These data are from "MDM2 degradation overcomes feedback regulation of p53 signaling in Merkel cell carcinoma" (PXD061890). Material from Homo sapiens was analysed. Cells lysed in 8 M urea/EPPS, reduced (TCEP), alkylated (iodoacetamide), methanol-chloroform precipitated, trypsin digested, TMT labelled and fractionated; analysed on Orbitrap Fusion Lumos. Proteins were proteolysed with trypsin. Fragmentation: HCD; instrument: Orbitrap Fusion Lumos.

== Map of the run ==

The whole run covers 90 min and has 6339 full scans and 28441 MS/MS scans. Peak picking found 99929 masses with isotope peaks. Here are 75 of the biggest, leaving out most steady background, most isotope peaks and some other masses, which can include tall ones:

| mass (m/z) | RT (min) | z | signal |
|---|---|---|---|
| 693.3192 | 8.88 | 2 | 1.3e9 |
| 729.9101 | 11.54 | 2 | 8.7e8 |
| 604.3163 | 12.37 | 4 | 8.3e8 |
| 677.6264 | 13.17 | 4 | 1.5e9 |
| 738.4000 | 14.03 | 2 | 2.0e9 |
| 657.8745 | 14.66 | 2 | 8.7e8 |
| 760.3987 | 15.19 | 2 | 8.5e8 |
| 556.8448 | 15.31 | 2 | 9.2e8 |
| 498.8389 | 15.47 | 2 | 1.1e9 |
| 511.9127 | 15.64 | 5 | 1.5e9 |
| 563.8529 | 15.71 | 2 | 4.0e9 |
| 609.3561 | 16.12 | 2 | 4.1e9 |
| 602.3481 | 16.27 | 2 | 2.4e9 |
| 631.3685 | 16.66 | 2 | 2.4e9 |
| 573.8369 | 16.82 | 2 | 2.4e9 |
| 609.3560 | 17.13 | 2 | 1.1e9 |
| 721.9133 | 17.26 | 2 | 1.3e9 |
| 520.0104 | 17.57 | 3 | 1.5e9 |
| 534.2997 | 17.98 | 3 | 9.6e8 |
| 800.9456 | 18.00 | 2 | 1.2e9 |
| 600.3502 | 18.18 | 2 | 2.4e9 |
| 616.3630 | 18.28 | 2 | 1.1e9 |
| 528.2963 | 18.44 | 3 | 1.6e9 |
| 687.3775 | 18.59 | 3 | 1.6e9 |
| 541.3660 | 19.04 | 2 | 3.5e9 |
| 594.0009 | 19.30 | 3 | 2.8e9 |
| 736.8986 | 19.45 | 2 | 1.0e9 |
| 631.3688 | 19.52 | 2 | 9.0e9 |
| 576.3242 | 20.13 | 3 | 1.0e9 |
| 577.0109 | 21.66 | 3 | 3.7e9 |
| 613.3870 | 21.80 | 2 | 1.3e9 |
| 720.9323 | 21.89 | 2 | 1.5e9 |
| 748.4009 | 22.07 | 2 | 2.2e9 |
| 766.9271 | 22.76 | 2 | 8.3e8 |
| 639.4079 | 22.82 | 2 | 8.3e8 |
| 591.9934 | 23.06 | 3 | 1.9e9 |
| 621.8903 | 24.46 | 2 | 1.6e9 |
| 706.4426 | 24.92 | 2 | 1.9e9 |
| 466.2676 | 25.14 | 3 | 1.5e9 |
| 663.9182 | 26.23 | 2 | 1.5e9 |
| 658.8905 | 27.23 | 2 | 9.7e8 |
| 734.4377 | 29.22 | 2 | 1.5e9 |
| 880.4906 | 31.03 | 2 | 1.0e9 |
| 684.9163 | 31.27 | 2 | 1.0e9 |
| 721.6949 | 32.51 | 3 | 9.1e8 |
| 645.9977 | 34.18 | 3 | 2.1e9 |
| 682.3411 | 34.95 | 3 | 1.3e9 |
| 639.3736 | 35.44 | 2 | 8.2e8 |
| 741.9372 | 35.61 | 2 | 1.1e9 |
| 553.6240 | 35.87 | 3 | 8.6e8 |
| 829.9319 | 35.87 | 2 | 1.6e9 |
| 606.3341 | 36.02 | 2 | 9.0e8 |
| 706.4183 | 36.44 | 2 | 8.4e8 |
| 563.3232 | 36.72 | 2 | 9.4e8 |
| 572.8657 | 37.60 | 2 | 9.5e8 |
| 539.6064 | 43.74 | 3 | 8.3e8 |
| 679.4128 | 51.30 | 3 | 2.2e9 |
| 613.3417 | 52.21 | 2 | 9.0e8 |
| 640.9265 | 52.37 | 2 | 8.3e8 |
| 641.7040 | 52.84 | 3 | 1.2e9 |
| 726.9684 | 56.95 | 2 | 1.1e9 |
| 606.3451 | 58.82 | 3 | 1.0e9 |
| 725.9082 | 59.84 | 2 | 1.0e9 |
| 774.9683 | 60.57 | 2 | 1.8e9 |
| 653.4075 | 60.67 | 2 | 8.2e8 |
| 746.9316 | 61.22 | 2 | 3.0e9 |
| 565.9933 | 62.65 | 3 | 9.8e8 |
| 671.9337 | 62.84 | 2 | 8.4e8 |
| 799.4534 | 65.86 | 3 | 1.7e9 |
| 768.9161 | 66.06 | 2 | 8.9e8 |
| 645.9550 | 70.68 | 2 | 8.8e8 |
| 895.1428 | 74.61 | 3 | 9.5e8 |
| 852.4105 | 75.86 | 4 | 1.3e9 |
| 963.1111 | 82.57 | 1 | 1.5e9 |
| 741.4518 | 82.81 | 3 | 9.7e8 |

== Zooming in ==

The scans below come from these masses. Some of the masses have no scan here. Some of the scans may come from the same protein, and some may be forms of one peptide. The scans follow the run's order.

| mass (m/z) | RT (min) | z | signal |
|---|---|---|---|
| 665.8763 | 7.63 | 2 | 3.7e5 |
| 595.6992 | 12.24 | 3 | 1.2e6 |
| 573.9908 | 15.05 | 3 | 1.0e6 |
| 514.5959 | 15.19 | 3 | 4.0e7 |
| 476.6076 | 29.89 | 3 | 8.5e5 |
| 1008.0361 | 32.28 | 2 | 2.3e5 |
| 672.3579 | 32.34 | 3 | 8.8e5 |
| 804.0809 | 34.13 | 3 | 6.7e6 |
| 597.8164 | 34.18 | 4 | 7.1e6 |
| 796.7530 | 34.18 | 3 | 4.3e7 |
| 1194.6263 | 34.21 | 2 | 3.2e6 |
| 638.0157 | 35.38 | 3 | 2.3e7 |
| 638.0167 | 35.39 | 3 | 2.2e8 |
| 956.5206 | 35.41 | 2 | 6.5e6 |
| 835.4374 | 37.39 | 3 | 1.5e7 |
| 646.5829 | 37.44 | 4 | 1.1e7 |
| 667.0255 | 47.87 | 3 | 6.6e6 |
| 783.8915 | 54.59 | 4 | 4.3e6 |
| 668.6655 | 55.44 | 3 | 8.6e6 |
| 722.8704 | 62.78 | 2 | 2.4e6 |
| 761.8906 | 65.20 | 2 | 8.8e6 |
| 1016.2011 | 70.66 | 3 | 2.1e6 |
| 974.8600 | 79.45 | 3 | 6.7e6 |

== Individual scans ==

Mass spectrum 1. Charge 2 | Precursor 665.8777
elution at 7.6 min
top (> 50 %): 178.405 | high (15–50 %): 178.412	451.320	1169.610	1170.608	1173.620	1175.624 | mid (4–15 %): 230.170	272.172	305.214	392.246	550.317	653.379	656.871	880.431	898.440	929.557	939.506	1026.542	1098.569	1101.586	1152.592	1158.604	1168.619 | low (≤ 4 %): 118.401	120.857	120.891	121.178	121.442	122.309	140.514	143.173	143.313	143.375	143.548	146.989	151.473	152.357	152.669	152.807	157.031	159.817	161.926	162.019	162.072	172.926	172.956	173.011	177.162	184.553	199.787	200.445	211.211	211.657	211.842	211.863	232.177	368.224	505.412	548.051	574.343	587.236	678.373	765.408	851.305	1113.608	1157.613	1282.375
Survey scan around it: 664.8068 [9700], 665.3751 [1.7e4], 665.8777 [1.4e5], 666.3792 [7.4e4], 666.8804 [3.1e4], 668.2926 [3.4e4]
Fragment annotation:
ion	m/z
y1 +K(tmtpro)	451.32
y3 +SD	653.38
y6 +GTQ	939.51
b1 +(tmtpro)-S	392.25
b3 +GT	550.32
b4 +Q	678.37
b5 +S	765.41
b6 +D	880.43
precursor-18^2+	656.87
tag ion	305.21
First choice: (tmtpro)-SGTQSDK(tmtpro), 35%; something unlisted, 65%

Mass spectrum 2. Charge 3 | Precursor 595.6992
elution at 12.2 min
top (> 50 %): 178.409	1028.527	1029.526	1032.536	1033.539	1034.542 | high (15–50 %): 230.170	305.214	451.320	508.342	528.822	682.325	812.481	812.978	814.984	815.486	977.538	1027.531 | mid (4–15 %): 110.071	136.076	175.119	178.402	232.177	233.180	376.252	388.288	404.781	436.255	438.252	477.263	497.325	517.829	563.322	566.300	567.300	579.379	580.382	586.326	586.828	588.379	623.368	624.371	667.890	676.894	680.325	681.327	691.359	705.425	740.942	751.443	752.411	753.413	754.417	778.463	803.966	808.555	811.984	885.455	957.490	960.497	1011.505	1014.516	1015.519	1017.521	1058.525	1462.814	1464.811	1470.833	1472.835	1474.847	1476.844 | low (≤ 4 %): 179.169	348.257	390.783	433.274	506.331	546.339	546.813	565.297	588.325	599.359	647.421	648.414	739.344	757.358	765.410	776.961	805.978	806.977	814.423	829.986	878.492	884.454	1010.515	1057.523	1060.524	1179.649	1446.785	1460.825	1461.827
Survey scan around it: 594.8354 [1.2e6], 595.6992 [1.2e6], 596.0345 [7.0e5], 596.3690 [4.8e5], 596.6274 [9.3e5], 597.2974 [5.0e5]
Fragment annotation:
ion	m/z
y1 +K(tmtpro)	451.32
y2 +H	588.38
y3 +Y	751.44
y5 +PE	977.54
y6^2+ +K(tmtpro)	705.43
b1 +(tmtpro)-A	376.25
b2 +K(tmtpro)	808.56
b2^2+	404.78
b4^2+ +PE	517.83
b5^2+ +Y	599.36
b6^2+ +H	667.89
a1	348.26
imm(H)	110.07
imm(Y)	136.08
tag ion	305.21
First choice: (tmtpro)-AK(tmtpro)PEYHK(tmtpro), 90%

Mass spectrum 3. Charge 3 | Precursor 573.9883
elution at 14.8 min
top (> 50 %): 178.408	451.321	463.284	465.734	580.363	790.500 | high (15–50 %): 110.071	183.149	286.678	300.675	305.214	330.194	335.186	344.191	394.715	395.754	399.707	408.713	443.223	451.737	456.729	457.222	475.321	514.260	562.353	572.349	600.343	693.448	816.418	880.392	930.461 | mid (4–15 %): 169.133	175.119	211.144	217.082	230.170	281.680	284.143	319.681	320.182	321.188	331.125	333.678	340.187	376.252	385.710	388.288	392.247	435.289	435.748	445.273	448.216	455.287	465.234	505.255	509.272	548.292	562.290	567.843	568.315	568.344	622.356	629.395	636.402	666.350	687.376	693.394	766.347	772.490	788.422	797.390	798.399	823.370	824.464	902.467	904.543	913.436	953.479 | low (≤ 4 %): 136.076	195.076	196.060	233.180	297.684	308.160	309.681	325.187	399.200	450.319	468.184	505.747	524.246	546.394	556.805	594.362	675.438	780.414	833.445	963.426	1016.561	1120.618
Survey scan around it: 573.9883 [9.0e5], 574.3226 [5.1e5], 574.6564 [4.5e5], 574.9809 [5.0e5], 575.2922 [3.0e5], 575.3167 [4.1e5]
Fragment annotation:
ion	m/z
y1 +K(tmtpro)	451.32
y2 +E	580.36
y3 +L	693.45
y4 +P	790.50
y4^2+	395.75
y5 +N	904.54
y7 +SE	1120.62
b1 +(tmtpro)-S	392.25
b2 +A	463.28
b3 +H	600.34
b3^2+	300.68
b4 +S	687.38
b4^2+	344.19
b5 +E	816.42
b5^2+	408.71
b6 +N	930.46
b6^2+	465.73
b7^2+ +P	514.26
y2-18	562.35
y2-18^2+	281.68
y3-18	675.44
y4-18	772.49
y6-17	1016.56
b2-18	445.27
b4-18^2+	335.19
b5-18^2+	399.71
b6-17	913.44
b6-18^2+	456.73
b6-17^2+	457.22
b7-18^2+	505.26
b7-17^2+	505.75
b8-17^2+	562.29
a2	435.29
a3	572.35
a5	788.42
a6	902.47
precursor-17^3+	568.32
internal PL-28	183.15
internal PL	211.14
internal SE	217.08
internal NPL	325.19
internal SEN	331.13
internal PLE	340.19
internal HSEN	468.18
imm(H)	110.07
tag ion	305.21
First choice: (tmtpro)-SAHSENPLEK(tmtpro), 99%

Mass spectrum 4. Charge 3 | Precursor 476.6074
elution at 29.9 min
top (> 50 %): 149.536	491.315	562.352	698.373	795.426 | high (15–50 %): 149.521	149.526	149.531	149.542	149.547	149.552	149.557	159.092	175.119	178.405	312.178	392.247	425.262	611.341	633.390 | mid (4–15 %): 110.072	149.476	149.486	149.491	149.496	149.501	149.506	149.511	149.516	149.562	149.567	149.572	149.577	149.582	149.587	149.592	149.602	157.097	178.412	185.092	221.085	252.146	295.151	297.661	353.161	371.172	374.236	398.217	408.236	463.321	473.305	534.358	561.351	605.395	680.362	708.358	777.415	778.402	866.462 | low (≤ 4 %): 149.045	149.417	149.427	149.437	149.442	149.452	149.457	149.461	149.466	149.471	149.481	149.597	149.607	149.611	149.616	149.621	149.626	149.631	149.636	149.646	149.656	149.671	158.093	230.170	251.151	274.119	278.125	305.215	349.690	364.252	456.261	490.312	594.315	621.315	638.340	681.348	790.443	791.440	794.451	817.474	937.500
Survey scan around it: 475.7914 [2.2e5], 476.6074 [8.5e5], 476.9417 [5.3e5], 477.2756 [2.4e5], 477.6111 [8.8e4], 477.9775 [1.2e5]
Fragment annotation:
ion	m/z
y1 +R	175.12
y2 +H	312.18
y3 +L	425.26
y4 +W	611.34
y5 +S	698.37
y5^2+	349.69
y6 +P	795.43
y6^2+	398.22
y7 +A	866.46
y8 +A	937.50
b1 +(tmtpro)-S	392.25
b2 +V	491.32
b3 +A	562.35
b4 +A	633.39
b6 +PS	817.47
y1-17	158.09
y2-17	295.15
y3-17	408.24
y4-17	594.32
y4-17^2+	297.66
y5-18	680.36
y5-17	681.35
y6-18	777.42
y6-17	778.40
b2-18	473.31
a1	364.25
a2	463.32
a3	534.36
a4	605.40
internal PS-28	157.10
internal PS	185.09
internal LH	251.15
internal SW	274.12
internal PSW-18	353.16
internal PSW	371.17
internal PSWLH	621.32
imm(H)	110.07
imm(W)	159.09
tag ion	305.22
First choice: (tmtpro)-SVAAPSWLHR, 99%

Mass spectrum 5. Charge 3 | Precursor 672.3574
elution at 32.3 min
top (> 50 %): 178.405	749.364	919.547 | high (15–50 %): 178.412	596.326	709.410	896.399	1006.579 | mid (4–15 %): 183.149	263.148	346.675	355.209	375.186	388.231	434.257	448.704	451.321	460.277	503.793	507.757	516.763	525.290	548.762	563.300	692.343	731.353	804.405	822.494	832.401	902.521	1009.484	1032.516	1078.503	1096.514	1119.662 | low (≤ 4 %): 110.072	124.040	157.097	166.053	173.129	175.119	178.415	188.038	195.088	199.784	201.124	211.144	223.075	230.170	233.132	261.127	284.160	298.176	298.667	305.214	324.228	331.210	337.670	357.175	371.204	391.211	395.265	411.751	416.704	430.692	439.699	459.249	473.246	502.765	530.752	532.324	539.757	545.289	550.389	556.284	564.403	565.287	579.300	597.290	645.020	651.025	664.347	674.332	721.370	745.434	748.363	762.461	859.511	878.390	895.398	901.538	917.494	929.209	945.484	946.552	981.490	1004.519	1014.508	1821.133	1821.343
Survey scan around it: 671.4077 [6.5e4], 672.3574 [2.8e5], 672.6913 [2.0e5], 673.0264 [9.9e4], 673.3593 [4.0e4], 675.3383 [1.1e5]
Fragment annotation:
ion	m/z
y1 +R	175.12
y3 +GV	331.21
y4 +G	388.23
y5 +H	525.29
y5^2+	263.15
y6 +A	596.33
y6^2+	298.67
y7 +L	709.41
y7^2+	355.21
y8 +I	822.49
y8^2+	411.75
y9 +P	919.55
y9^2+	460.28
y10 +S	1006.58
y10^2+	503.79
y11 +L	1119.66
b1 +(tmtpro)-E	434.26
b2 +E	563.30
b3 +E	692.34
b4 +G	749.36
b5 +M(ox)	896.40
b6 +L	1009.48
b7 +S	1096.51
y4-17	371.20
y6-17	579.30
y9-17	902.52
b2-18	545.29
b3-18	674.33
b4-18	731.35
b5-64	832.40
b5-18	878.39
b6-64	945.48
b7-64	1032.52
b7-18	1078.50
a3	664.35
a4	721.37
a6	981.49
precursor-64^3+	651.03
internal GV	157.10
internal LS-28	173.13
internal PI-28	183.15
internal HG	195.09
internal LS	201.12
internal PI	211.14
internal M(ox)L-28	233.13
internal M(ox)L	261.13
internal LSP	298.18
internal PIL	324.23
internal PILA	395.27
internal PILAH	532.32
imm(H)	110.07
tag ion	305.21
First choice: (tmtpro)-EEEGM(ox)LSPILAHGGVR, 99%

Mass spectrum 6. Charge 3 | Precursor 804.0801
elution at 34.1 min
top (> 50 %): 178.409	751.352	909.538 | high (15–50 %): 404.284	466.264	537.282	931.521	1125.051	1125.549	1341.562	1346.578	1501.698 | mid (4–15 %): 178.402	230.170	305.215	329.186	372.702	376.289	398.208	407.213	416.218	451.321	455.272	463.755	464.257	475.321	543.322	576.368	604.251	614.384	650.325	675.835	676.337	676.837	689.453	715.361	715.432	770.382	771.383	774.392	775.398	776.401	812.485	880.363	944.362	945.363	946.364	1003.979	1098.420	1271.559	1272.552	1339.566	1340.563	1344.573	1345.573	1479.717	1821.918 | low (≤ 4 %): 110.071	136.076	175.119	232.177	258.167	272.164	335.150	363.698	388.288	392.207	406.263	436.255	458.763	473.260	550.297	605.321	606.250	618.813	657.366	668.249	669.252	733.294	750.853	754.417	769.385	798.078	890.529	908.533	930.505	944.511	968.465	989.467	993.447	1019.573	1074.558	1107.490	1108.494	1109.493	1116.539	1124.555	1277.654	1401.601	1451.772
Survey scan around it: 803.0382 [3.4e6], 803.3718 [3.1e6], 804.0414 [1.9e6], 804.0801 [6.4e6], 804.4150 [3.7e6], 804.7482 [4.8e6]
Fragment annotation:
ion	m/z
y1 +K(tmtpro)	451.32
y2 +Y	614.38
y3 +T	715.43
y4 +P	812.49
y5 +P	909.54
y5^2+	455.27
y14^2+	968.47
y15^2+ +A	1003.98
b1 +(tmtpro)-V	404.28
b2 +A	475.32
b3 +T	576.37
b4 +L	689.45
b6 +NS	890.53
b7 +E	1019.57
b9 +EE	1277.65
b11 +SD(na)	1501.70
a1	376.29
precursor-18^3+	798.08
imm(Y)	136.08
tag ion	305.22
First choice: (tmtpro)-VATLNSEEESDPPTYK(tmtpro) with a sodium ion in place of a proton (+21.982 Da); the site is not settled, 90%

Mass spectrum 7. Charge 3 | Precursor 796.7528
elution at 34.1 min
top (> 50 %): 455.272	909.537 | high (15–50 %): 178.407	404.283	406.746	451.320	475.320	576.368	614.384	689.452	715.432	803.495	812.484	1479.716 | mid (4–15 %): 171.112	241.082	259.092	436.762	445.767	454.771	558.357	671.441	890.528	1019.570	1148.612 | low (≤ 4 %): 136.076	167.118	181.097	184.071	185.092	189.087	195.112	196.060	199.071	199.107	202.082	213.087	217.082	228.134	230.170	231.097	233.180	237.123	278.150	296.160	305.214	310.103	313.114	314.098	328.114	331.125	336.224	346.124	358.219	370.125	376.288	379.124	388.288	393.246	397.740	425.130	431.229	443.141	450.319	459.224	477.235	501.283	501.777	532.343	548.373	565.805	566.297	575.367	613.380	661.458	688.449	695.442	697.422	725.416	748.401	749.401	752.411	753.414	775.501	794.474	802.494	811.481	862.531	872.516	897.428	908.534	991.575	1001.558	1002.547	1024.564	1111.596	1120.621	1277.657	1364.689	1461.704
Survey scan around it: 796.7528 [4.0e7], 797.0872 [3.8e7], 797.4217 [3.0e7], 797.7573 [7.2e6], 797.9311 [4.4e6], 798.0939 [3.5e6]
Against scan 6, the neutral mass is about 21.98 Da lighter. Recurring here: scan 6's b7, b9, y1, y2, y3, y4, y5 and y5^2+. Moved by the same mass: scan 6's b11 to 1479.72.
Fragment annotation:
ion	m/z
y1 +K(tmtpro)	451.32
y2 +Y	614.38
y3 +T	715.43
y3^2+	358.22
y4 +P	812.48
y4^2+	406.75
y5 +P	909.54
y5^2+	455.27
y6 +D	1024.56
y7 +S	1111.60
b1 +(tmtpro)-V	404.28
b2 +A	475.32
b3 +T	576.37
b4 +L	689.45
b5 +N	803.50
b6 +S	890.53
b7 +E	1019.57
b8 +E	1148.61
b9 +E	1277.66
b10 +S	1364.69
b11 +D	1479.72
y3-18	697.42
y4-18	794.47
y4-18^2+	397.74
b3-18	558.36
b4-18	671.44
b6-18	872.52
b7-18	1001.56
b7-17	1002.55
b11-18	1461.70
a1	376.29
a3	548.37
a4	661.46
a5	775.50
a6	862.53
a7	991.58
a8	1120.62
internal PP-28	167.12
internal PT-28	171.11
internal PT-18	181.10
internal NS-18	184.07
internal DP-28	185.09
internal SE-28	189.09
internal PP	195.11
internal SE-18	199.07
internal PT	199.11
internal NS	202.08
internal DP	213.09
internal SE	217.08
internal LN	228.13
internal EE-28	231.10
internal EE-18	241.08
internal EE	259.09
internal PPT-18	278.15
internal PPT	296.16
internal NSE-18	313.11
internal SEE-18	328.11
internal NSE	331.13
internal SEE	346.12
internal PPTY	459.22
imm(Y)	136.08
tag ion	305.21
First choice: (tmtpro)-VATLNSEEESDPPTYK(tmtpro), 99%

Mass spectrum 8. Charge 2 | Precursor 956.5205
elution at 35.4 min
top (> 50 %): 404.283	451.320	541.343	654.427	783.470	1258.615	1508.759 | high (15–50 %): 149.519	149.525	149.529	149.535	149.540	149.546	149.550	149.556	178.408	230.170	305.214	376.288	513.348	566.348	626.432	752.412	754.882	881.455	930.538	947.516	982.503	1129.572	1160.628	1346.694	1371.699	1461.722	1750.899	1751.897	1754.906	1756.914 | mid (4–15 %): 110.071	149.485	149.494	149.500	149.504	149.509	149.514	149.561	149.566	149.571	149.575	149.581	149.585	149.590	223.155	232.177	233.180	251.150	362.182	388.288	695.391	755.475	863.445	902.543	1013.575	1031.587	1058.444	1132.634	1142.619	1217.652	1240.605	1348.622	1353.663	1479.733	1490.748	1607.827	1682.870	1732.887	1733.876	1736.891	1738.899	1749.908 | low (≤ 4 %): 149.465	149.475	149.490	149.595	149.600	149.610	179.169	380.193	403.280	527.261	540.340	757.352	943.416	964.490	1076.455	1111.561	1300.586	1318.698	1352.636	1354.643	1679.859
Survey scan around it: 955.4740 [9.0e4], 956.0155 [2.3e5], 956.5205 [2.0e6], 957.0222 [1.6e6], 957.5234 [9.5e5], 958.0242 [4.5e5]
Fragment annotation:
ion	m/z
y1 +K(tmtpro)	451.32
y2 +D	566.35
y3 +E	695.39
y4 +G	752.41
y5 +E	881.46
y6 +T	982.50
y7 +F	1129.57
y8 +E	1258.62
y9 +I	1371.70
y10 +H	1508.76
y10^2+	754.88
b1 +(tmtpro)-V	404.28
b2 +H	541.34
b3 +I	654.43
b4 +E	783.47
b5 +F	930.54
b6 +T	1031.59
b7 +E	1160.63
b8 +G	1217.65
b9 +E	1346.69
b10 +D	1461.72
y5-18	863.45
y6-18	964.49
y7-18	1111.56
y8-18	1240.61
y10-18	1490.75
b6-18	1013.58
b7-18	1142.62
a1	376.29
a2	513.35
a3	626.43
a4	755.48
a5	902.54
a7	1132.63
a9	1318.70
precursor-18^2+	947.52
internal HI-28	223.16
internal HI	251.15
internal HIE-18	362.18
internal HIE	380.19
internal HIEF	527.26
imm(H)	110.07
tag ion	305.21
First choice: (tmtpro)-VHIEFTEGEDK(tmtpro), 99%

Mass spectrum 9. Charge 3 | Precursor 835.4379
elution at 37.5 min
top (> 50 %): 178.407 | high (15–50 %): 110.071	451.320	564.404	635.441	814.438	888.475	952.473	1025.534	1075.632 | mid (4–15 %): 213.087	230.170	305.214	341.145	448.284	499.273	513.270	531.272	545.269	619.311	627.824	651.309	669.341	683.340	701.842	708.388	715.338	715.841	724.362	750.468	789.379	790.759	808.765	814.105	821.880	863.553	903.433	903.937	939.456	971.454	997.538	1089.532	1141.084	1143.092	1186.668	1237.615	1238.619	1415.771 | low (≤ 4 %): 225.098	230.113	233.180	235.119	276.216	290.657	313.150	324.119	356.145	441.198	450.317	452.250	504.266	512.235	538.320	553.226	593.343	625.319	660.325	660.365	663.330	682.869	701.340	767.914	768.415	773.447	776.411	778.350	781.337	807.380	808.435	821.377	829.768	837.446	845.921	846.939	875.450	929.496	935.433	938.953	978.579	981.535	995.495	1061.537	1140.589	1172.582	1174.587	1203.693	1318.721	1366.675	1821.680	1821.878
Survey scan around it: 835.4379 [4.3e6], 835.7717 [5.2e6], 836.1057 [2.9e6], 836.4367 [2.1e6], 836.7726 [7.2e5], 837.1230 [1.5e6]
Fragment annotation:
ion	m/z
y1 +K(tmtpro)	451.32
y2 +I	564.40
y3 +A	635.44
y4 +D	750.47
y5 +L	863.55
y6 +D	978.58
y7 +P	1075.63
y7^2+	538.32
y8 +Q	1203.69
y9 +D	1318.72
y10 +P	1415.77
y10^2+	708.39
b1 +(tmtpro)-M(ox)	452.25
b4 +NGT	724.36
b5 +L	837.45
b6 +D	952.47
b7 +H	1089.53
b7^2+	545.27
b9^2+ +PD	651.31
b10^2+ +Q	715.34
b12^2+ +PD	821.38
b14^2+ +LD	935.43
y8-17	1186.67
y8-18^2+	593.34
y11-18^2+	767.91
b4-64	660.37
b5-64	773.45
b6-64	888.48
b7-64	1025.53
b9-64	1237.62
a7	1061.54
precursor-64^3+	814.11
precursor-17^3+	829.77
internal PDQ	341.15
internal PDLD	441.20
internal PDLDA	512.24
internal PDQPD	553.23
internal PDLDAI	625.32
imm(H)	110.07
tag ion	305.21
b10^2+ M+1	715.84
y11-18^2+ M+1	768.42
b12^2+ M+1	821.88
b9-64 M+1	1238.62
First choice: (tmtpro)-M(ox)NGTLDHPDQPDLDAIK(tmtpro), 99%

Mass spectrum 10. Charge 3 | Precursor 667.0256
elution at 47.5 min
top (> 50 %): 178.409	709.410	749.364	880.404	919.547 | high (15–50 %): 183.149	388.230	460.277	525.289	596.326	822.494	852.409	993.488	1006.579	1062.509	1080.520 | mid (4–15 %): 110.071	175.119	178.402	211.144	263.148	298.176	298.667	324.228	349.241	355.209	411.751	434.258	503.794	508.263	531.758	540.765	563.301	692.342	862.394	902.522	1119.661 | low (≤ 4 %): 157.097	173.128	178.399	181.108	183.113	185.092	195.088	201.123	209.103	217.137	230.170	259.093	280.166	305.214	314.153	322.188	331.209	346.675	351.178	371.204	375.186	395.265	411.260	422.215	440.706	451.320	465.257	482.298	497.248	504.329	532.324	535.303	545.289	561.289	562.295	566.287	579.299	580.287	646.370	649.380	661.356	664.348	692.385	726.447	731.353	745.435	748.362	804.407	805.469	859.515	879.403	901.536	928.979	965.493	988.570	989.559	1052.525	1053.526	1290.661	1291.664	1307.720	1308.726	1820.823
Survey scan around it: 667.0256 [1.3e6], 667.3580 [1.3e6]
Relative to scan 5, this peptide measures about 16.00 Da lighter. The peaks in common include scan 5's y7^2+, y8, y8^2+, y9, y9^2+, y10, y10^2+ and y11. Moved by the same mass: scan 5's b5 to 880.40, b6 to 993.49, b7 to 1080.52.
Fragment annotation:
ion	m/z
y1 +R	175.12
y3 +GV	331.21
y4 +G	388.23
y5 +H	525.29
y5^2+	263.15
y6 +A	596.33
y6^2+	298.67
y7 +L	709.41
y7^2+	355.21
y8 +I	822.49
y8^2+	411.75
y9 +P	919.55
y9^2+	460.28
y10 +S	1006.58
y10^2+	503.79
y11 +L	1119.66
y13 +GM	1307.72
b1 +(tmtpro)-E	434.26
b2 +E	563.30
b3 +E	692.34
b4 +G	749.36
b5 +M	880.40
b6 +L	993.49
b7 +S	1080.52
b9 +PI	1290.66
y4-17	371.20
y5-17	508.26
y6-17	579.30
y7-17	692.39
y8-17	805.47
y9-17	902.52
y10-18	988.57
y10-17	989.56
b2-18	545.29
b4-18	731.35
b5-18	862.39
b7-18	1062.51
a2	535.30
a3	664.35
a5	852.41
a6	965.49
a7	1052.53
precursor-17^3+	661.36
internal GV	157.10
internal LS-28	173.13
internal AH-28	181.11
internal LS-18	183.11
internal PI-28	183.15
internal SP	185.09
internal HG	195.09
internal LS	201.12
internal AH	209.10
internal PI	211.14
internal EE	259.09
internal LSP-18	280.17
internal LSP	298.18
internal LAH	322.19
internal PIL	324.23
internal HGGV	351.18
internal PILA	395.27
internal LSPI	411.26
internal PILAH	532.32
imm(H)	110.07
tag ion	305.21
a7 M+1	1053.53
b9 M+1	1291.66
y13 M+1	1308.73
First choice: (tmtpro)-EEEGMLSPILAHGGVR, 99%

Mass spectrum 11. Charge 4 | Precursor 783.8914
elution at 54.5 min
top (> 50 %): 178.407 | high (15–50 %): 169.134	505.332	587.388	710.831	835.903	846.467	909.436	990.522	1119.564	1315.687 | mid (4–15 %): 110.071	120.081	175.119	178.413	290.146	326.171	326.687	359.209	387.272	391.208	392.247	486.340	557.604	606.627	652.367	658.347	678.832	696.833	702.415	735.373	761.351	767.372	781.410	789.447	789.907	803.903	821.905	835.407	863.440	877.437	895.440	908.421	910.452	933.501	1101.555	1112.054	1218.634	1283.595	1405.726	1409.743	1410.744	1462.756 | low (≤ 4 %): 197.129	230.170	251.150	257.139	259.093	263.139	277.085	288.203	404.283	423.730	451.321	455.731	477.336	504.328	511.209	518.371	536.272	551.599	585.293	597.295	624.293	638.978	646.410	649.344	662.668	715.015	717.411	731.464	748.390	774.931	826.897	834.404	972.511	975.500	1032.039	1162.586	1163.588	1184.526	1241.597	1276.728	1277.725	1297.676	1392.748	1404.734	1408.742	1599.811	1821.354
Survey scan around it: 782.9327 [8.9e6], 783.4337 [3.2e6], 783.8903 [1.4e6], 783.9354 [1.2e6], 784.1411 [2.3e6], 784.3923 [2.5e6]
Fragment annotation:
ion	m/z
y1 +R	175.12
y2 +I	288.20
y3 +V	387.27
y4 +V	486.34
y5 +T	587.39
y6 +D	702.42
y7 +S	789.45
y8 +G	846.47
y9 +S	933.50
y10 +G	990.52
y11 +E	1119.56
y12 +V	1218.63
y13 +P	1315.69
y13^2+	658.35
y14 +F	1462.76
y15 +H	1599.81
y20^2+	1032.04
y21^2+ +C(cam)	1112.05
b1 +(tmtpro)-S	392.25
b2 +I	505.33
b3 +M(ox)	652.37
b4 +E	781.41
b5 +E	910.45
b8 +C(cam)GG	1184.53
b9 +V	1283.60
b10^2+ +H	710.83
b11^2+ +I	767.37
b12^2+ +H	835.90
b12^3+	557.60
b13^2+ +F	909.44
b13^3+	606.63
b14^3+ +P	638.98
b16^3+ +VE	715.02
y10-18	972.51
y11-18	1101.56
y13-18	1297.68
y13-18^2+	649.34
b4-64	717.41
b12-18^2+	826.90
a2	477.34
internal PV-28	169.13
internal PV	197.13
internal HI	251.15
internal EE	259.09
internal M(ox)E	277.09
internal PVE	326.17
imm(H)	110.07
imm(F)	120.08
First choice: (tmtpro)-SIM(ox)EEC(cam)GGVHIHFPVEGSGSDTVVIR, 99%

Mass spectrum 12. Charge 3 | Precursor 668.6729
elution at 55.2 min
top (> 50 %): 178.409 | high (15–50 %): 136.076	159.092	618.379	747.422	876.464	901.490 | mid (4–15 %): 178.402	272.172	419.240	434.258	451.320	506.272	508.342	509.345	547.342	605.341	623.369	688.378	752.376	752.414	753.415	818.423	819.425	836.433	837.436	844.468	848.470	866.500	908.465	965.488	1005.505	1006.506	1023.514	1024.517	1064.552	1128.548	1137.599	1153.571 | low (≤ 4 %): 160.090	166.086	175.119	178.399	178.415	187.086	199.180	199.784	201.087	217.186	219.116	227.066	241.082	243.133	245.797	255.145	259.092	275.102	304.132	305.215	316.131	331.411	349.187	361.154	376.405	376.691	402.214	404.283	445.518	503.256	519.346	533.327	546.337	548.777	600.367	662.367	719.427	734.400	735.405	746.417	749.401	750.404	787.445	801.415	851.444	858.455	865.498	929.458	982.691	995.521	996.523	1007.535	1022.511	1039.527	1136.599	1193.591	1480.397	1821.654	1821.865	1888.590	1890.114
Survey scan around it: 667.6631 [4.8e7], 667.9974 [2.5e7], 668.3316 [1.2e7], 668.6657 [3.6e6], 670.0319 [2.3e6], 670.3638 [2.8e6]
Fragment annotation:
ion	m/z
y1 +R	175.12
y2 +P	272.17
y3 +F	419.24
y4 +S	506.27
y5 +V	605.34
y6 +M(ox)	752.38
y6^2+	376.69
y7 +V	851.44
y8 +G	908.47
y9 +G	965.49
y10 +Y	1128.55
b1 +(tmtpro)-E	434.26
b2 +I	547.34
b3 +A	618.38
b4 +E	747.42
b5 +E	876.46
b6 +Y	1039.53
b8 +GG	1153.57
y2-17	255.15
y3-17	402.21
y6-64	688.38
y7-64	787.45
y8-64	844.47
y9-64	901.49
y10-64	1064.55
y11-64	1193.59
b3-18	600.37
b5-18	858.46
a2	519.35
a4	719.43
a5	848.47
internal GVM(ox)	304.13
internal GGVM(ox)	361.15
imm(Y)	136.08
tag ion	305.22
First choice: (tmtpro)-EIAEEYGGVM(ox)VSFPR, 99%

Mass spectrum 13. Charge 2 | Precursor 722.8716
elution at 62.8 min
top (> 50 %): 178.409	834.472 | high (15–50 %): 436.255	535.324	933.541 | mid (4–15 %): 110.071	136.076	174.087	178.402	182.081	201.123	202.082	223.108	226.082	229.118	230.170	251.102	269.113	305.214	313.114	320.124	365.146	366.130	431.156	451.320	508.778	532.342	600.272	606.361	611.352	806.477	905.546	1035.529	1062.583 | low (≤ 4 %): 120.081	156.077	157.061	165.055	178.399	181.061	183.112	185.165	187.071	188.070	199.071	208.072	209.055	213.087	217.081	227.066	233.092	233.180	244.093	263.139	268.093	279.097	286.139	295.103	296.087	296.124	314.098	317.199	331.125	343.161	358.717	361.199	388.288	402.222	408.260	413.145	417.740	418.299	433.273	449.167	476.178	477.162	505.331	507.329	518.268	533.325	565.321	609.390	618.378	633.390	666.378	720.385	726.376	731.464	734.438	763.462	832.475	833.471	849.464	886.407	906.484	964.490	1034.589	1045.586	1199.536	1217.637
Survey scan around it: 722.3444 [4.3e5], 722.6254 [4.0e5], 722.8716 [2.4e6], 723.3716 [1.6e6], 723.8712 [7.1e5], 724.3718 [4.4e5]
Fragment annotation:
ion	m/z
y1 +Y	182.08
y2 +S	269.11
b1 +(tmtpro)-M	436.26
b2 +V	535.32
b3 +A	606.36
b5 +DL	834.47
b6 +V	933.54
b7 +E	1062.58
y2-18	251.10
y3-18	365.15
y3-17	366.13
a1	408.26
a2	507.33
a5	806.48
a6	905.55
a7	1034.59
internal NS-28	174.09
internal AD	187.07
internal DL-28	201.12
internal NS	202.08
internal EN-18	226.08
internal DL	229.12
internal EN	244.09
internal VAD	286.14
internal ENS-18	313.11
internal ENS	331.13
internal VEN	343.16
imm(Y)	136.08
tag ion	305.21
First choice: (tmtpro)-MVADLVENSY, 99%

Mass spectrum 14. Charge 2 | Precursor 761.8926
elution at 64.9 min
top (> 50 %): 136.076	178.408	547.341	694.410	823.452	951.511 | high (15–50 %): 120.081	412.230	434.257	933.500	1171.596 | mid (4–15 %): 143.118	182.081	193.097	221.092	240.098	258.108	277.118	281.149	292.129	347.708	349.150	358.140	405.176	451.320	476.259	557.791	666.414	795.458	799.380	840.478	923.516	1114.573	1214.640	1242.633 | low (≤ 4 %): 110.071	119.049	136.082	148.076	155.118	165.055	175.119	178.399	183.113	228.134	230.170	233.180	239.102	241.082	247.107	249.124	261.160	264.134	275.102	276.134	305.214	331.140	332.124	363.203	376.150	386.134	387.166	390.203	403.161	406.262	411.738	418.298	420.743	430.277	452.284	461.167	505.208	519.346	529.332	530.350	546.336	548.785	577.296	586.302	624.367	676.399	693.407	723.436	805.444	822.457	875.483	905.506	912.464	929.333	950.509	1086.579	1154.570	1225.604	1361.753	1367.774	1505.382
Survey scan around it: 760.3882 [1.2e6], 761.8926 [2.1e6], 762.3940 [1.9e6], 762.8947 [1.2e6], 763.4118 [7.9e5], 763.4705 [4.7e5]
Fragment annotation:
ion	m/z
y1 +Y	182.08
y2 +V	281.15
b1 +(tmtpro)-E	434.26
b2 +L	547.34
b3 +F	694.41
b4 +E	823.45
b5 +Q	951.51
b6 +Y	1114.57
b7 +G	1171.60
b8 +A	1242.63
b2-18	529.33
b3-18	676.40
b4-18	805.44
b5-18	933.50
b7-17	1154.57
b8-17	1225.60
a1	406.26
a2	519.35
a3	666.41
a4	795.46
a5	923.52
a6	1086.58
a8	1214.64
internal YG-28	193.10
internal YG	221.09
internal GAV	228.13
internal EQ-18	240.10
internal FE-28	249.12
internal EQ	258.11
internal LF	261.16
internal QY-28	264.13
internal FE	277.12
internal QY	292.13
internal QYG	349.15
internal FEQ-18	387.17
internal LFE	390.20
internal FEQ	405.18
imm(F)	120.08
imm(Y)	136.08
tag ion	305.21
First choice: (tmtpro)-ELFEQYGAVY, 99%

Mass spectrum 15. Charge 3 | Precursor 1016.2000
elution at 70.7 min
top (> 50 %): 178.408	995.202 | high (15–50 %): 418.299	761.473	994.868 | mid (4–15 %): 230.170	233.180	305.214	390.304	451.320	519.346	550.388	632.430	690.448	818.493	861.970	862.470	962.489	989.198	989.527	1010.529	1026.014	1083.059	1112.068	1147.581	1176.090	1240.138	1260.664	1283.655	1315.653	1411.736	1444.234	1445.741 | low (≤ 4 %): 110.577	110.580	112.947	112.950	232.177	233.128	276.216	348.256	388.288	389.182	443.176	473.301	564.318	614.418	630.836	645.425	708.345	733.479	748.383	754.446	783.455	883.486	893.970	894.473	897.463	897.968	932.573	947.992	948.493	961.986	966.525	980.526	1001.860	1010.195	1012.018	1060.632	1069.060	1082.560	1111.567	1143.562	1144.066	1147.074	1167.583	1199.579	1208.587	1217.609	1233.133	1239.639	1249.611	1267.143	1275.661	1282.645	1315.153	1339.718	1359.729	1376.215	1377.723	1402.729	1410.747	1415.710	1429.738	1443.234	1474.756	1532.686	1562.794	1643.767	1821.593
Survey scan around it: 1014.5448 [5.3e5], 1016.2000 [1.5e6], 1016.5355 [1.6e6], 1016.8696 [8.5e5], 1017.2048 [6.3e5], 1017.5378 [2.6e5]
Fragment annotation:
ion	m/z
y1 +K(tmtpro)	451.32
y2 +V	550.39
y4 +GM(ox)	754.45
y5 +E	883.49
y8 +E(na)QI	1275.66
y10 +AQ	1474.76
y13^2+ +VNV	893.97
y18^2+	1143.56
y21^2+ +TLE	1315.15
b1 +(tmtpro)-I	418.30
b2 +T	519.35
b3 +L	632.43
b4 +E	761.47
b5 +G	818.49
b9	1260.66
b10 +V	1359.73
y4-64	690.45
y6-64	932.57
y7-64	1060.63
y9-64	1339.72
y10-64	1410.75
y13-64^2+	861.97
y18-64^2+	1111.57
y19-17^2+	1199.58
b3-18	614.42
a1	390.30
a4	733.48
precursor-64^3+	994.87
precursor-18^3+	1010.20
precursor-17^3+	1010.53
internal PTED	443.18
tag ion	305.21
y13-64^2+ M+1	862.47
y13^2+ M+1	894.47
y18-64^2+ M+1	1112.07
y18^2+ M+1	1144.07
First choice: (tmtpro)-ITLEGPTEDVNVAQEQIEGM(ox)VK(tmtpro) + a sodium ion in place of a proton (+21.982 Da) (site open), 90%

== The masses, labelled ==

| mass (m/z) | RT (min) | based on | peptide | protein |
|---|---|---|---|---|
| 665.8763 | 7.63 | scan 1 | (tmtpro)-SGTQSDK(tmtpro) (only a guess) | HDLBP, if the peptide is right |
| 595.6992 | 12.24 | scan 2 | (tmtpro)-AK(tmtpro)PEYHK(tmtpro) | HDLBP |
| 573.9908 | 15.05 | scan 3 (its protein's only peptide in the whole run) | (tmtpro)-SAHSENPLEK(tmtpro) | OFD1 (rests on one peptide) |
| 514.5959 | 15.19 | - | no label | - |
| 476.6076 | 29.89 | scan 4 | (tmtpro)-SVAAPSWLHR | HDLBP |
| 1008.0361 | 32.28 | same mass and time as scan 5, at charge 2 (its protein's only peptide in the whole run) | (tmtpro)-EEEGM(ox)LSPILAHGGVR | AP1M1 (rests on one peptide) |
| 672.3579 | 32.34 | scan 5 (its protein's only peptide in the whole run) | (tmtpro)-EEEGM(ox)LSPILAHGGVR | AP1M1 (rests on one peptide) |
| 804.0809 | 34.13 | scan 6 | (tmtpro)-VATLNSEEESDPPTYK(tmtpro), carrying a sodium ion in place of a proton (+21.982 Da) at an undetermined site | HDLBP |
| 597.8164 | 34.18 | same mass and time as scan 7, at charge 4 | (tmtpro)-VATLNSEEESDPPTYK(tmtpro) | HDLBP |
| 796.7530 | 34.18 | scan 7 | (tmtpro)-VATLNSEEESDPPTYK(tmtpro) | HDLBP |
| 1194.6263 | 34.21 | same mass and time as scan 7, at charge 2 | (tmtpro)-VATLNSEEESDPPTYK(tmtpro) | HDLBP |
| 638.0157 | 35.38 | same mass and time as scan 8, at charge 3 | (tmtpro)-VHIEFTEGEDK(tmtpro) | HDLBP |
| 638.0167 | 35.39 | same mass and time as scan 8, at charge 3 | (tmtpro)-VHIEFTEGEDK(tmtpro) | HDLBP |
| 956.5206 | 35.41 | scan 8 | (tmtpro)-VHIEFTEGEDK(tmtpro) | HDLBP |
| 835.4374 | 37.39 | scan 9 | (tmtpro)-M(ox)NGTLDHPDQPDLDAIK(tmtpro) | CELF1 |
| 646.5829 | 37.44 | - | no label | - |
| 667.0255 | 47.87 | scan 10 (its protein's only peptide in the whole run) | (tmtpro)-EEEGMLSPILAHGGVR | AP1M1 (rests on one peptide) |
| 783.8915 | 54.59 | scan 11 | (tmtpro)-SIM(ox)EEC(cam)GGVHIHFPVEGSGSDTVVIR | HDLBP |
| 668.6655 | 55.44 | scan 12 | (tmtpro)-EIAEEYGGVM(ox)VSFPR | HDLBP |
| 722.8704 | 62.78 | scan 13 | (tmtpro)-MVADLVENSY | HDLBP |
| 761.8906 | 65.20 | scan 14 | (tmtpro)-ELFEQYGAVY | CELF1 |
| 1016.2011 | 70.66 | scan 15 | (tmtpro)-ITLEGPTEDVNVAQEQIEGM(ox)VK(tmtpro) + a sodium ion in place of a proton (+21.982 Da) (site open) | HDLBP |
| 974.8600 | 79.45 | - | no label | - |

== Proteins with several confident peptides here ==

- Scans 2, 4, 6, 7, 8, 11, 12, 13 and 15: 8 peptides of Vigilin (HDLBP, Q00341). These scans cover residues 26-41, 368-377, 397-429, 573-582, 678-703, 734-740 and 825-839 of its 1268 residues. Scan 1 may belong here too.
- Scans 9 and 14: 2 peptides of CUGBP Elav-like family member 1 (CELF1, Q92879). These scans cover residues 1-17 and 34-43 of its 486 residues.